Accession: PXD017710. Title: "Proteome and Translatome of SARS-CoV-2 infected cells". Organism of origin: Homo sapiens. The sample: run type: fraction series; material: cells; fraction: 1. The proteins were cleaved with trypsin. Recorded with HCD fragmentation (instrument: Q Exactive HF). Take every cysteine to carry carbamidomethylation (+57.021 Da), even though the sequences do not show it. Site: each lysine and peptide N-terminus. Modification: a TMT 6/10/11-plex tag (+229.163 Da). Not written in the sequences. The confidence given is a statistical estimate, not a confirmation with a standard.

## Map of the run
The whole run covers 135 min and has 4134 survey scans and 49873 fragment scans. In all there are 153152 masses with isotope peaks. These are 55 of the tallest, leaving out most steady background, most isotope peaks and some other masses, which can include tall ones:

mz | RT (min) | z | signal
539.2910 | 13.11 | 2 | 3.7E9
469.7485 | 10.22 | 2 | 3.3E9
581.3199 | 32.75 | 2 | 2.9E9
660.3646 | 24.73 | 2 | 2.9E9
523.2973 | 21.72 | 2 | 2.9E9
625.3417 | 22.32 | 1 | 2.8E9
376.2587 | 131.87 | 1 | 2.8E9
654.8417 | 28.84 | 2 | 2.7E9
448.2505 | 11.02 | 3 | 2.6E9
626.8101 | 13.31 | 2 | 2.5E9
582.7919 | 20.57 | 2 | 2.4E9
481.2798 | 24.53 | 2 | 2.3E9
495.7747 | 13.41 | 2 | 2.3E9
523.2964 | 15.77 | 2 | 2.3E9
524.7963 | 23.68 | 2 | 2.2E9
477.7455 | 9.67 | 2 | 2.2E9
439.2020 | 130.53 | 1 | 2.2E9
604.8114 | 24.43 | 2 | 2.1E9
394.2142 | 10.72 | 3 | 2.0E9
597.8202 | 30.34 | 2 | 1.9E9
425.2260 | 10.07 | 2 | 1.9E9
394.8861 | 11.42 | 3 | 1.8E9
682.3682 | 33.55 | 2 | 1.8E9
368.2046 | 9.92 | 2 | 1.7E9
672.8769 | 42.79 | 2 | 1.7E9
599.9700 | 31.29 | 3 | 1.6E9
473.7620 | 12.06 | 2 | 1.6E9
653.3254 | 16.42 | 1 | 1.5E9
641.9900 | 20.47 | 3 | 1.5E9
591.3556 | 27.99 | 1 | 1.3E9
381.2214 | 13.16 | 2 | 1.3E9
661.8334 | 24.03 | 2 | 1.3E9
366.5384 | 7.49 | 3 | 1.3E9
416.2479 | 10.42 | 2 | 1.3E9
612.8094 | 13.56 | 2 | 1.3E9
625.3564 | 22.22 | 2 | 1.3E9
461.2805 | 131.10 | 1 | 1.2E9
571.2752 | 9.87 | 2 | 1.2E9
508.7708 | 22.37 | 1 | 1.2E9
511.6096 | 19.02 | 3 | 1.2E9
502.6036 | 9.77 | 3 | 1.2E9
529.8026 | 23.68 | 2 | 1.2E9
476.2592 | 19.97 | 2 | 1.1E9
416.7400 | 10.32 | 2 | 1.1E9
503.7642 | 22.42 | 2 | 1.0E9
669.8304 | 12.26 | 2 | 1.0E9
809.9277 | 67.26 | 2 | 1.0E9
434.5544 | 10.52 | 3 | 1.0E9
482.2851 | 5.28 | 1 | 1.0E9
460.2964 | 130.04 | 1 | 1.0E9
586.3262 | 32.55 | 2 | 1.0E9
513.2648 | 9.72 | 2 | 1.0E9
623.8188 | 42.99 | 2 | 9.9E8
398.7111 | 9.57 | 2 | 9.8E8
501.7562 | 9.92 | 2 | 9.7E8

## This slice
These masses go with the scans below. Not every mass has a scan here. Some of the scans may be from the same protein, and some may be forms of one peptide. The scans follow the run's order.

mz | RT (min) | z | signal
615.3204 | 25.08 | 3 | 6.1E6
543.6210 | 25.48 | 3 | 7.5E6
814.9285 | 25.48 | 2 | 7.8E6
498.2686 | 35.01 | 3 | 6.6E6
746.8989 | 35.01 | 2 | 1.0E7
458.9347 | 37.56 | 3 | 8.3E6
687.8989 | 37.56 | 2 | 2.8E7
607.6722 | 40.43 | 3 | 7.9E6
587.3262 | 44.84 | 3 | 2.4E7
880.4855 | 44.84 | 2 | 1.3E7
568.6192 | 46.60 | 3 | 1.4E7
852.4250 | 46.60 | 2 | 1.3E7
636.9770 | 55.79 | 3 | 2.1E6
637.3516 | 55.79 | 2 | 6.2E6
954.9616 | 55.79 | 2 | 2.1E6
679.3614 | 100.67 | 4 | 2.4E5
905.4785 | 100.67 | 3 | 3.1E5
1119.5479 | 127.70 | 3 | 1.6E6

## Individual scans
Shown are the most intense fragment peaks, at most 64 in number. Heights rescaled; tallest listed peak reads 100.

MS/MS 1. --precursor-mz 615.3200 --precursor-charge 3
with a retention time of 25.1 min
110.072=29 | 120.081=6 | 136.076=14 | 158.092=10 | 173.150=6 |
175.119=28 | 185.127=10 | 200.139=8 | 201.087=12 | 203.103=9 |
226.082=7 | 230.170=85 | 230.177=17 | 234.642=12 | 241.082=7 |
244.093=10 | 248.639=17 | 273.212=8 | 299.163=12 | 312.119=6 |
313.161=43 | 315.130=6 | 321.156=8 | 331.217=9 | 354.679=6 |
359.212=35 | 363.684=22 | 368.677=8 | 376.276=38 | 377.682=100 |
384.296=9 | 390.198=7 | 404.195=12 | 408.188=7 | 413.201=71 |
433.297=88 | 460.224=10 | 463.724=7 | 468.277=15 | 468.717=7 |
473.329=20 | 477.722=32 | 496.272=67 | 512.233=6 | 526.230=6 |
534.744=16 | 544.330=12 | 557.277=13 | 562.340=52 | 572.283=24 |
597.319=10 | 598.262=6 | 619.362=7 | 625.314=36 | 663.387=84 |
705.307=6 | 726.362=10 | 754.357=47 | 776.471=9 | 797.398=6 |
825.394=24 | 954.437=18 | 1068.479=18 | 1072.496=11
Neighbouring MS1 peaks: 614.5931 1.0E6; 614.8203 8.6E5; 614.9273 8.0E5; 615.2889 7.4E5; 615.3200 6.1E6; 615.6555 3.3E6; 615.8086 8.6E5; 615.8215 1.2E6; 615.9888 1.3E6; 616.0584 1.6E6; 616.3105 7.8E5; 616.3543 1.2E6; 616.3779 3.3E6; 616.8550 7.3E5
Fragment assignments:
376.276 → y1+
433.297 → y2+
562.340 → y3+
663.387 → y4+
776.471 → y5+
359.212 → b1+
496.272 → b2+
248.639 → b2++
625.314 → b3+
313.161 → b3++
754.357 → b4+
377.682 → b4++
825.394 → b5+
413.201 → b5++
954.437 → b6+
477.722 → b6++
1068.479 → b7+
534.744 → b7++
544.330 → y3-H2O+
368.677 → b4-H2O++
404.195 → b5-H2O++
468.717 → b6-H2O++
526.230 → b7-NH3++
331.217 → a1+
468.277 → a2+
597.319 → a3+
726.362 → a4+
797.398 → a5+
201.087 → EA internal
226.082 → EN-H2O internal
244.093 → EN internal
315.130 → AEN internal
110.072 → Imm-H
230.170 → intact tag
Matches:
1. EHEEAENITEGK 99%
From: Isoform 2 of Solute carrier family 12 member 6 (SLC12A6, Q9UHW9-2) (or a close relative)

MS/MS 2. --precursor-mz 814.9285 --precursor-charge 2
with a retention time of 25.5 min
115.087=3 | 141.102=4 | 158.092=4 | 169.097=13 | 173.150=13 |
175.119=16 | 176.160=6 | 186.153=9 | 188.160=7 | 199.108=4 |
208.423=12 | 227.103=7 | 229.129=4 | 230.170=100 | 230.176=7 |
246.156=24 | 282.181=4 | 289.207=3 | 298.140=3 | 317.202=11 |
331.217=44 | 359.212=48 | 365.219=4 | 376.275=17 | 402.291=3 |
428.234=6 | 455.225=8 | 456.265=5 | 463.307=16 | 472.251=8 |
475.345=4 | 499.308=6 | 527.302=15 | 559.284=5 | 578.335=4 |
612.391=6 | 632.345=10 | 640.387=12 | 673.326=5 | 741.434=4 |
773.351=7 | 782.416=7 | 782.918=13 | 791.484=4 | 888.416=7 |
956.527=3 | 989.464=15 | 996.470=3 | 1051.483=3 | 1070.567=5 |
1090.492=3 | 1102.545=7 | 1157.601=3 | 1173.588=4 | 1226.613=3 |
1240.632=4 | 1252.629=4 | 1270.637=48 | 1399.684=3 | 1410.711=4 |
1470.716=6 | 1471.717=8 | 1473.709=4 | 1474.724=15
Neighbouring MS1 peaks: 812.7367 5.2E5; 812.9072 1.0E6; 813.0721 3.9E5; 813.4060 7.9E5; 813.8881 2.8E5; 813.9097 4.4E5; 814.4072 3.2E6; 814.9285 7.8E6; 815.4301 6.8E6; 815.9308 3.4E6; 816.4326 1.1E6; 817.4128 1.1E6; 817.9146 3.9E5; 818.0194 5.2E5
Fragment assignments:
175.119 → y1+
246.156 → y2+
472.251 → y4+
559.284 → y5+
673.326 → y6+
888.416 → y8+
989.464 → y9+
1102.545 → y10+
1173.588 → y11+
1270.637 → y12+
359.212 → b1+
456.265 → b2+
527.302 → b3+
640.387 → b4+
741.434 → b5+
956.527 → b7+
1070.567 → b8+
1157.601 → b9+
158.092 → y1-NH3+
229.129 → y2-NH3+
455.225 → y4-NH3+
1252.629 → y12-H2O+
331.217 → a1+
499.308 → a3+
612.391 → a4+
141.102 → PA-CO internal
169.097 → PA internal
199.108 → PE-CO internal
227.103 → PE internal
282.181 → PAI internal
298.140 → PEA internal
230.170 → intact tag
Matches:
1. EPAITSQNSPEAR 99%
From: Transcription elongation factor A protein 1 (TCEA1, P23193)

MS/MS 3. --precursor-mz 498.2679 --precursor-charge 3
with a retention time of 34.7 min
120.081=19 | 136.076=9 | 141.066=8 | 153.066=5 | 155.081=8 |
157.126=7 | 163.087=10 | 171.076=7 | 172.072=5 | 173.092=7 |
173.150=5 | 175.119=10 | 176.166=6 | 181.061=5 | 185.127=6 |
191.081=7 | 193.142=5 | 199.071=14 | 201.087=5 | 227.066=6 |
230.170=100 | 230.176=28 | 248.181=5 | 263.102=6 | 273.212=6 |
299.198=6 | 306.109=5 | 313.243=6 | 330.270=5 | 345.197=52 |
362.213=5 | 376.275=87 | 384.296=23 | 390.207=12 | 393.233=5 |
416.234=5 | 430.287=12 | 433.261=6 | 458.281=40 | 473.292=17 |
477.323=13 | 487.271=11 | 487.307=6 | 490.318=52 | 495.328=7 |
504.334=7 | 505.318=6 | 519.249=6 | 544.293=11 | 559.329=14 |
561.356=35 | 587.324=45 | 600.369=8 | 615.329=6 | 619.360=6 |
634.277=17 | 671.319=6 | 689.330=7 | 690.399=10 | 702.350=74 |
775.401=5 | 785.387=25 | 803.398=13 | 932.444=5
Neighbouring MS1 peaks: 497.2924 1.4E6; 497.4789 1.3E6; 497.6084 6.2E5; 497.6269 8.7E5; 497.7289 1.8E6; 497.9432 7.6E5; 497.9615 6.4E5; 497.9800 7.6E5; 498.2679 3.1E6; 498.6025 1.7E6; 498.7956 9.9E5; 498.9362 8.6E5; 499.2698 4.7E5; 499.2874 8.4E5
Fragment assignments:
376.275 → y1+
490.318 → y2+
561.356 → y3+
690.399 → y4+
345.197 → b1+
458.281 → b2+
587.324 → b3+
702.350 → b4+
803.398 → b5+
932.444 → b6+
473.292 → y2-NH3+
785.387 → b5-H2O+
430.287 → a2+
559.329 → a3+
775.401 → a5+
173.092 → EA-CO internal
201.087 → EA internal
230.170 → intact tag
Matches:
1. DLEDTEANK 99%
From: Structural maintenance of chromosomes protein 3 (SMC3, Q9UQE7)

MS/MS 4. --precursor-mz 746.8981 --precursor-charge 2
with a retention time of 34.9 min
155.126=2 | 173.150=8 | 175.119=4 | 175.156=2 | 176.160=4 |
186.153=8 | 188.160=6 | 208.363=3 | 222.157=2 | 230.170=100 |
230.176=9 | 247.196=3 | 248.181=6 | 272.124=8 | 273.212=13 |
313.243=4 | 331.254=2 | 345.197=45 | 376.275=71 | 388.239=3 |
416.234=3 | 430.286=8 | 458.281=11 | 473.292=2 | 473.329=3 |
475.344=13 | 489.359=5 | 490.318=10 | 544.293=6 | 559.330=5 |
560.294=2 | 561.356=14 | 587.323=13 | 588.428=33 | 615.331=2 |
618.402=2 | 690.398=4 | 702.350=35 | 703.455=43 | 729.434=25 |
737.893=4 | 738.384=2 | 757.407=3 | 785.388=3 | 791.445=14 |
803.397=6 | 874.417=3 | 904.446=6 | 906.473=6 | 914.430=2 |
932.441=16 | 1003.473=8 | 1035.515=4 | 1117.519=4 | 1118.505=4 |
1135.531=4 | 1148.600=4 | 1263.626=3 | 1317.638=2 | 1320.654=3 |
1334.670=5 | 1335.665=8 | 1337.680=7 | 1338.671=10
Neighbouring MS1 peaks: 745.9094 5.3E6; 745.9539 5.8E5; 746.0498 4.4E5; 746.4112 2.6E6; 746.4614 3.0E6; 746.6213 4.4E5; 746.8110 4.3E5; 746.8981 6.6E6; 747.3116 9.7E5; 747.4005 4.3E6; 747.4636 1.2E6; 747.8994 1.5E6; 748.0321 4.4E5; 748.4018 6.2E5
The same neutral mass as scan 3, at another charge and at about the same time. The peaks in common include scan 3's b3+, b4+, b5+, b6+, y1+, y2+, y3+ and y4+.
Fragment assignments:
376.275 → y1+
490.318 → y2+
561.356 → y3+
690.398 → y4+
791.445 → y5+
906.473 → y6+
1035.515 → y7+
1148.600 → y8+
345.197 → b1+
458.281 → b2+
587.323 → b3+
702.350 → b4+
803.397 → b5+
932.441 → b6+
1003.473 → b7+
1117.519 → b8+
473.292 → y2-NH3+
785.388 → b5-H2O+
914.430 → b6-H2O+
430.286 → a2+
559.330 → a3+
904.446 → a6+
737.893 → precursor-H2O++
738.384 → precursor-NH3++
230.170 → intact tag
Matches:
1. DLEDTEANK 99%
From: Structural maintenance of chromosomes protein 3 (SMC3, Q9UQE7)

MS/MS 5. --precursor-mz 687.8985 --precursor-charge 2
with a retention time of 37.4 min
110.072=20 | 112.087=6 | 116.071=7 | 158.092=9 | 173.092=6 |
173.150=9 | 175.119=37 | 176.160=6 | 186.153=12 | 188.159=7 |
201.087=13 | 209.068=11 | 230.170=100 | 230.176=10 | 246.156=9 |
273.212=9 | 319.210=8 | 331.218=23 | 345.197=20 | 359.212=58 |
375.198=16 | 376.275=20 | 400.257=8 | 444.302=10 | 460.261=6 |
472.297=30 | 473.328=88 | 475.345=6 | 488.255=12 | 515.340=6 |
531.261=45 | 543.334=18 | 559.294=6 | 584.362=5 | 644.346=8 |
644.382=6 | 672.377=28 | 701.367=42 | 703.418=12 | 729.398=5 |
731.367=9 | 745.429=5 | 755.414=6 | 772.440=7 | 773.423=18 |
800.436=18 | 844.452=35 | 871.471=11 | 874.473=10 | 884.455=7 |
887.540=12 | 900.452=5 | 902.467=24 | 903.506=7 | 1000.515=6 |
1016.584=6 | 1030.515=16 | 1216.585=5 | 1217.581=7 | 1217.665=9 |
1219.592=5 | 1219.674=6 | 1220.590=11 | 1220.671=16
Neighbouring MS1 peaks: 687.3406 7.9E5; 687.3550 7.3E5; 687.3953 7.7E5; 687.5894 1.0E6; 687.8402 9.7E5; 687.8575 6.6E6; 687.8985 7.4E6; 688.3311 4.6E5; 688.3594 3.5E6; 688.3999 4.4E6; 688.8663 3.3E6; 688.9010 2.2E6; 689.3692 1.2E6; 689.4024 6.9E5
Fragment assignments:
376.275 → y1+
473.328 → y2+
703.418 → y4+
903.506 → y6+
1016.584 → y7+
359.212 → b1+
472.297 → b2+
543.334 → b3+
672.377 → b4+
773.423 → b5+
902.467 → b6+
584.362 → y3-H2O+
755.414 → b5-H2O+
884.455 → b6-H2O+
331.218 → a1+
444.302 → a2+
515.340 → a3+
644.382 → a4+
745.429 → a5+
874.473 → a6+
230.170 → intact tag
Matches:
1. ELAETEPK 99%
From: Structural maintenance of chromosomes protein 3 (SMC3, Q9UQE7)

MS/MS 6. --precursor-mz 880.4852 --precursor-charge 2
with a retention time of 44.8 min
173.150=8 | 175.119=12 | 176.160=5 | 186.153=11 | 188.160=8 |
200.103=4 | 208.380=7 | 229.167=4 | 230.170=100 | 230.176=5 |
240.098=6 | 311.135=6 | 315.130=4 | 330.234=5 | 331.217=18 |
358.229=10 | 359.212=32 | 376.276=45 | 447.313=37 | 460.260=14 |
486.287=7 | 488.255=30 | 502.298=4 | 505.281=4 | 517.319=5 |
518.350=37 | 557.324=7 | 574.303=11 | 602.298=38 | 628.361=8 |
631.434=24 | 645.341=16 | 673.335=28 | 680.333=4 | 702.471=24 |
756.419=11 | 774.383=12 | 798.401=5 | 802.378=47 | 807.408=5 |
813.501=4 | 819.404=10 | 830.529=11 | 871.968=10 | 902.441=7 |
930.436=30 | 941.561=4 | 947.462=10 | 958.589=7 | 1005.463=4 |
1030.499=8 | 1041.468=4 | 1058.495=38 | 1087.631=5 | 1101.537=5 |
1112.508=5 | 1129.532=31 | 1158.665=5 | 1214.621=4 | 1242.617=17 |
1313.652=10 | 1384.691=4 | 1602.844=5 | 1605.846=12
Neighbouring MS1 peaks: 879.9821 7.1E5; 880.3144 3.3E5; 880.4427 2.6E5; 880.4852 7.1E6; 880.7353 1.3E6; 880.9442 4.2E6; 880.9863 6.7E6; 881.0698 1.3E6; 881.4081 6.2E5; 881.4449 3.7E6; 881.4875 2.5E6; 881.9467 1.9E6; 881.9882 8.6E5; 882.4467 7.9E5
Fragment assignments:
376.276 → y1+
447.313 → y2+
518.350 → y3+
631.434 → y4+
702.471 → y5+
830.529 → y6+
958.589 → y7+
1087.631 → y8+
1158.665 → y9+
359.212 → b1+
488.255 → b2+
602.298 → b3+
673.335 → b4+
802.378 → b5+
930.436 → b6+
1058.495 → b7+
1129.532 → b8+
1242.617 → b9+
1313.652 → b10+
1384.691 → b11+
813.501 → y6-NH3+
941.561 → y7-NH3+
1041.468 → b7-NH3+
1112.508 → b8-NH3+
331.217 → a1+
460.260 → a2+
574.303 → a3+
645.341 → a4+
774.383 → a5+
902.441 → a6+
1030.499 → a7+
1101.537 → a8+
1214.621 → a9+
871.968 → precursor-NH3++
200.103 → QA internal
315.130 → ENA internal
230.170 → intact tag
Matches:
1. EENAEQQALAAK 99%
From: Structural maintenance of chromosomes protein 3 (SMC3, Q9UQE7)
Another precursor seems to contribute: QQAAQPLGERDGDF, 2+, precursor 880.94. Ions: b2+ 486.287, b3+ 557.324, b4+ 628.361, b5+ 756.419, y9+ 1005.463

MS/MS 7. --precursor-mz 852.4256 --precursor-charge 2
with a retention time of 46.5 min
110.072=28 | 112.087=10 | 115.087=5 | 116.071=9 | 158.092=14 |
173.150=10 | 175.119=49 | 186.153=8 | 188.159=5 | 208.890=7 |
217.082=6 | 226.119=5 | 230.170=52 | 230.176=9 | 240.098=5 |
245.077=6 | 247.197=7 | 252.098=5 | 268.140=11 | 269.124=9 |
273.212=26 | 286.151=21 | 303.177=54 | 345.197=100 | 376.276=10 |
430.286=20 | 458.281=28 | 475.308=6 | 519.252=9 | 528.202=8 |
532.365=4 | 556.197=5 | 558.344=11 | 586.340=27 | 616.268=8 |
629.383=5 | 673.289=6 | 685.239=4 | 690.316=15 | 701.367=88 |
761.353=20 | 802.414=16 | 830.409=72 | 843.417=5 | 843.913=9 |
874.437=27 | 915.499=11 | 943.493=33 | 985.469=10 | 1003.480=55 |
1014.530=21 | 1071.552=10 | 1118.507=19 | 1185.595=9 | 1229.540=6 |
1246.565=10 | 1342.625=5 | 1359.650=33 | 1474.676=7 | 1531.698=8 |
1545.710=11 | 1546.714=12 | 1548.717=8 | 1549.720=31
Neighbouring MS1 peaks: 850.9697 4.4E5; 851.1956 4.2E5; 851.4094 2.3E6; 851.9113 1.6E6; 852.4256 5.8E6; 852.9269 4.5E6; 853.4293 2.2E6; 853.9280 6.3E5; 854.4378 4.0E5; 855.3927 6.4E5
Fragment assignments:
175.119 → y1+
303.177 → y2+
519.252 → y4+
690.316 → y6+
761.353 → y7+
874.437 → y8+
1003.480 → y9+
1118.507 → y10+
1246.565 → y11+
1359.650 → y12+
345.197 → b1+
458.281 → b2+
586.340 → b3+
701.367 → b4+
830.409 → b5+
943.493 → b6+
1014.530 → b7+
1071.552 → b8+
1185.595 → b9+
158.092 → y1-NH3+
286.151 → y2-NH3+
616.268 → y5-NH3+
673.289 → y6-NH3+
985.469 → y9-H2O+
1229.540 → y11-NH3+
1342.625 → y12-NH3+
430.286 → a2+
558.344 → a3+
802.414 → a5+
915.499 → a6+
843.417 → precursor-H2O++
843.913 → precursor-NH3++
217.082 → SE internal
245.077 → DE internal
112.087 → Imm-R-NH3
230.170 → intact tag
Matches:
1. DLQDELAGNSEQR 99%
From: Structural maintenance of chromosomes protein 3 (SMC3, Q9UQE7)

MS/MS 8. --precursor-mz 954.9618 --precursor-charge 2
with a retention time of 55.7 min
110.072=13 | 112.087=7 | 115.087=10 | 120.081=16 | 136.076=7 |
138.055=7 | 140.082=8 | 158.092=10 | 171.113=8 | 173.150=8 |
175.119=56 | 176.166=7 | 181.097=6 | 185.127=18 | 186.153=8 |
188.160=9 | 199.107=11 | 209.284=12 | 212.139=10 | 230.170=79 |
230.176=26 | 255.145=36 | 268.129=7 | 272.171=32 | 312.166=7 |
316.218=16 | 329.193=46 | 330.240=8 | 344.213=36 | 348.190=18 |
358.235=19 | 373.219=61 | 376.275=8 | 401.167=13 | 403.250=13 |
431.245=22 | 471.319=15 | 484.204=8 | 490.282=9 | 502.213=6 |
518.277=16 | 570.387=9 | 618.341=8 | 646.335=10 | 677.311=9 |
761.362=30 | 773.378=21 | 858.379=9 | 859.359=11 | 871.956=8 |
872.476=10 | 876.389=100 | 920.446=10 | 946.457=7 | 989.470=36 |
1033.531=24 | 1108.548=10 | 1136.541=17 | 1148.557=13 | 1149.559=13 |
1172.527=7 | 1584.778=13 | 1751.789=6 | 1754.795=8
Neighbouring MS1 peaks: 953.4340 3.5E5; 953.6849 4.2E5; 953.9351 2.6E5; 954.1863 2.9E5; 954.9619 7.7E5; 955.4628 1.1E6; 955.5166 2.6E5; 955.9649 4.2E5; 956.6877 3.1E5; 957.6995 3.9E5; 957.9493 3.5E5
Fragment assignments:
175.119 → y1+
272.171 → y2+
373.219 → y3+
773.378 → y7+
920.446 → y8+
1033.531 → y9+
1148.557 → y10+
344.213 → b1+
431.245 → b2+
518.277 → b3+
646.335 → b4+
761.362 → b5+
876.389 → b6+
989.470 → b7+
1136.541 → b8+
158.092 → y1-NH3+
255.145 → y2-NH3+
858.379 → b6-H2O+
859.359 → b6-NH3+
316.218 → a1+
403.250 → a2+
490.282 → a3+
618.341 → a4+
1108.548 → a8+
171.113 → PT-CO internal
181.097 → PT-H2O internal
199.107 → PT internal
401.167 → PTSD internal
502.213 → PTSDT internal
112.087 → Imm-R-NH3
120.081 → Imm-F
230.170 → intact tag
1149.559 → y10+ 13C
Matches:
1. NSSQDDLFPTSDTPR 99%
From: RNA polymerase II-associated protein 3 (RPAP3, Q9H6T3)

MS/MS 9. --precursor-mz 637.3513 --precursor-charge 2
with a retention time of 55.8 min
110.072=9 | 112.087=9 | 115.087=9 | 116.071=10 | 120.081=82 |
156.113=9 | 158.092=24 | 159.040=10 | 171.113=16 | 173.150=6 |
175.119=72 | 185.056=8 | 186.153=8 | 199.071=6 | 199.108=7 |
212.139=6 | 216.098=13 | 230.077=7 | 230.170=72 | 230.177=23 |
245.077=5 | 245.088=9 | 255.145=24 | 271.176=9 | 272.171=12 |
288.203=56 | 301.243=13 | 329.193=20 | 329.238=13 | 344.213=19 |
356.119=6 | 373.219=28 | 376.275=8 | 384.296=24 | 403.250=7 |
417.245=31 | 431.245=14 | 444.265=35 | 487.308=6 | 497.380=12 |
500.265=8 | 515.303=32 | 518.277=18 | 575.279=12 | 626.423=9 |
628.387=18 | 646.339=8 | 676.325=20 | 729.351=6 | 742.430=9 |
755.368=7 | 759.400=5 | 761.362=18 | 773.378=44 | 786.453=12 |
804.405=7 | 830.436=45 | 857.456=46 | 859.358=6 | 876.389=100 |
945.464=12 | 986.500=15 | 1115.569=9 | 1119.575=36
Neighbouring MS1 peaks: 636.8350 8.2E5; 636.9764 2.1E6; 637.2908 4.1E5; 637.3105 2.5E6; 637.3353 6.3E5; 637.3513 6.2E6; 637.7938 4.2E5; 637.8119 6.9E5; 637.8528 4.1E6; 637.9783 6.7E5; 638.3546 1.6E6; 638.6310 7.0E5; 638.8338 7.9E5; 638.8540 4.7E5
Fragment assignments:
175.119 → y1+
288.203 → y2+
417.245 → y3+
759.400 → y6+
830.436 → y7+
945.464 → y8+
329.238 → b1+
444.265 → b2+
515.303 → b3+
628.387 → b4+
742.430 → b5+
857.456 → b6+
986.500 → b7+
158.092 → y1-NH3+
271.176 → y2-NH3+
301.243 → a1+
487.308 → a3+
112.087 → Imm-R-NH3
230.170 → intact tag
Matches:
1. VDALNDEIR 99%
From: Structural maintenance of chromosomes protein 3 (SMC3, Q9UQE7)

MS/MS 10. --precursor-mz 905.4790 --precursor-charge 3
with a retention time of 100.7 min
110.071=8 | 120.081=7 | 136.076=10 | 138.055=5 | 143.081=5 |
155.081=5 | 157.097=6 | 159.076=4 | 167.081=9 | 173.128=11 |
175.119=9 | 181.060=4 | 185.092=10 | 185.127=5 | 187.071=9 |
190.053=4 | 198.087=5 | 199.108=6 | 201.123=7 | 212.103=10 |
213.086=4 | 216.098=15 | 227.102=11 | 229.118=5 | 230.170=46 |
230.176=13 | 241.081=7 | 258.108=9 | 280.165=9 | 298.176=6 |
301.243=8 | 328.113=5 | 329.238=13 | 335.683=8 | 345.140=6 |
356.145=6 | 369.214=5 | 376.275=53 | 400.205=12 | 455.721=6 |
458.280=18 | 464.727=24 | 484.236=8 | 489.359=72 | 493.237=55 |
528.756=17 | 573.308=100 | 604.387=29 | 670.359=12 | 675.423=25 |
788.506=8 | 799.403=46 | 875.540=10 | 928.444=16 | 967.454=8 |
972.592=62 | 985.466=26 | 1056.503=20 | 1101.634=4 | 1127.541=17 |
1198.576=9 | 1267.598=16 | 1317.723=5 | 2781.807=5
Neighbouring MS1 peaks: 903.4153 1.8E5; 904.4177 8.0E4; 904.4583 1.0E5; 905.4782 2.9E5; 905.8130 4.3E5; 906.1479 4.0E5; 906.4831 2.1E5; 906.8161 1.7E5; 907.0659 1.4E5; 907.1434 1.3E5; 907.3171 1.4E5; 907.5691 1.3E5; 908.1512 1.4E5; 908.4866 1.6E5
Fragment assignments:
376.275 → y1+
489.359 → y2+
604.387 → y3+
675.423 → y4+
788.506 → y5+
875.540 → y6+
972.592 → y7+
1101.634 → y8+
329.238 → b1+
458.280 → b2+
573.308 → b3+
670.359 → b4+
799.403 → b5+
928.444 → b6+
985.466 → b7+
1056.503 → b8+
1127.541 → b9+
1198.576 → b10+
967.454 → b7-H2O+
1267.598 → b11-H2O+
301.243 → a1+
143.081 → AA internal
157.097 → PS-CO internal
159.076 → AS internal
167.081 → PS-H2O internal
173.128 → SI-CO internal
185.092 → PS internal
185.127 → LA internal
187.071 → EG internal
198.087 → SQ-H2O internal
199.108 → PE-CO internal
201.123 → SI internal
213.086 → DP internal
216.098 → SQ internal
227.102 → PE internal
229.118 → DI internal
258.108 → QE internal
280.165 → PSL-H2O internal
298.176 → PSL internal
345.140 → SQE internal
356.145 → PEE internal
369.214 → PSLA internal
230.170 → intact tag
Matches:
1. VEDPEEGAAASISQEPSLADIK 99%
From: Isoform 2 of Solute carrier family 12 member 6 (SLC12A6, Q9UHW9-2) (or a close relative)

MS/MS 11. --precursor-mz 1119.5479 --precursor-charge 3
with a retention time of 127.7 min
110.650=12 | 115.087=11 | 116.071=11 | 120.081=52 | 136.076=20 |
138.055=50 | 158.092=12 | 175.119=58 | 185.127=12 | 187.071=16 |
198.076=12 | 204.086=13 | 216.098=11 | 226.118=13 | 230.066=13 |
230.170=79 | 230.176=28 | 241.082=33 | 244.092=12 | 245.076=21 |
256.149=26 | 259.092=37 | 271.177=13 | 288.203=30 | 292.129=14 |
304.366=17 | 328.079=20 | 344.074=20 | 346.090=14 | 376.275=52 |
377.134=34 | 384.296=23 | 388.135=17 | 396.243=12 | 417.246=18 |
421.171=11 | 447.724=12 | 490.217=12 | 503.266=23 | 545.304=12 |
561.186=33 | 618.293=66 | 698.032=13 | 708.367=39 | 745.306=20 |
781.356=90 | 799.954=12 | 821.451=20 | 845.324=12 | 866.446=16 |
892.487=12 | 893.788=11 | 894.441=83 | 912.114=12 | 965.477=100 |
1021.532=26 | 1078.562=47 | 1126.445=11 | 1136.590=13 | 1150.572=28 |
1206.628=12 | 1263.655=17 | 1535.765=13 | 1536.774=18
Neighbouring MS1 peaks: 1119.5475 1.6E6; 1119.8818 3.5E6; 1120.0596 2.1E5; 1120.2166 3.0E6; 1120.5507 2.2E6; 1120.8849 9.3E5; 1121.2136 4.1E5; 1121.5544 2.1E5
Fragment assignments:
175.119 → y1+
288.203 → y2+
417.246 → y3+
545.304 → y4+
708.367 → y5+
821.451 → y6+
892.487 → y7+
1021.532 → y8+
1150.572 → y9+
1263.655 → y10+
1535.765 → y13+
503.266 → b3+
618.293 → b4+
781.356 → b5+
894.441 → b6+
965.477 → b7+
1078.562 → b8+
1206.628 → b10+
158.092 → y1-NH3+
271.177 → y2-NH3+
866.446 → a6+
185.127 → IA internal
187.071 → AD internal
216.098 → SQ internal
241.082 → EE-H2O internal
244.092 → GAD internal
245.076 → DE internal
259.092 → EE internal
292.129 → YQ internal
388.135 → EEE internal
421.171 → YQE internal
136.076 → Imm-Y
230.170 → intact tag
1536.774 → y13+ 13C
Matches:
1. TGDDYIAIGADEEELGSQIEEAIYQEIR 99%
From: Transcription elongation factor A protein 1 (TCEA1, P23193)

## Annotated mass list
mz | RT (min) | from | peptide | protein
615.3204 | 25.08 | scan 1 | EHEEAENITEGK | SLC12A6 (or a close relative)
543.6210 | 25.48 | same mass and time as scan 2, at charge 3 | EPAITSQNSPEAR | TCEA1
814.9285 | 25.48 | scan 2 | EPAITSQNSPEAR | TCEA1
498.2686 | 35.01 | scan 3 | DLEDTEANK | SMC3
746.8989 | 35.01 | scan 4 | DLEDTEANK | SMC3
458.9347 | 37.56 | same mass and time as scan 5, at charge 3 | ELAETEPK | SMC3
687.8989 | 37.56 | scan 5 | ELAETEPK | SMC3
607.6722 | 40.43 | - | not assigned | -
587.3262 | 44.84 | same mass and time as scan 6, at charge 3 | EENAEQQALAAK | SMC3
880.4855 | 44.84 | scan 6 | EENAEQQALAAK | SMC3
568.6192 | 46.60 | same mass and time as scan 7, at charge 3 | DLQDELAGNSEQR | SMC3
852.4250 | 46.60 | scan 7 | DLQDELAGNSEQR | SMC3
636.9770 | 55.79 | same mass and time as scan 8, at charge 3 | NSSQDDLFPTSDTPR | RPAP3
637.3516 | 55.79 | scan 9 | VDALNDEIR | SMC3
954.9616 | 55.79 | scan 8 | NSSQDDLFPTSDTPR | RPAP3
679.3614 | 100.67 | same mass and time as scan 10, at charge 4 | VEDPEEGAAASISQEPSLADIK | SLC12A6 (or a close relative)
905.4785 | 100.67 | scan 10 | VEDPEEGAAASISQEPSLADIK | SLC12A6 (or a close relative)
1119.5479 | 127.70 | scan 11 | TGDDYIAIGADEEELGSQIEEAIYQEIR | TCEA1

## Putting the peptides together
- Scans 1 and 10: 2 peptides of Isoform 2 of Solute carrier family 12 member 6 (SLC12A6, Q9UHW9-2). These scans cover residues 9-30 and 114-125 of its 1099 residues. Each could also come from a close relative.
- Scans 2 and 11: 2 peptides of Transcription elongation factor A protein 1 (TCEA1, P23193). These scans cover residues 92-104 and 154-181 of its 301 residues.
- Scans 3, 4, 5, 6, 7 and 9: 5 peptides of Structural maintenance of chromosomes protein 3 (SMC3, Q9UQE7). These scans cover residues 311-323, 343-350, 419-427, 475-486 and 797-805 of its 1217 residues.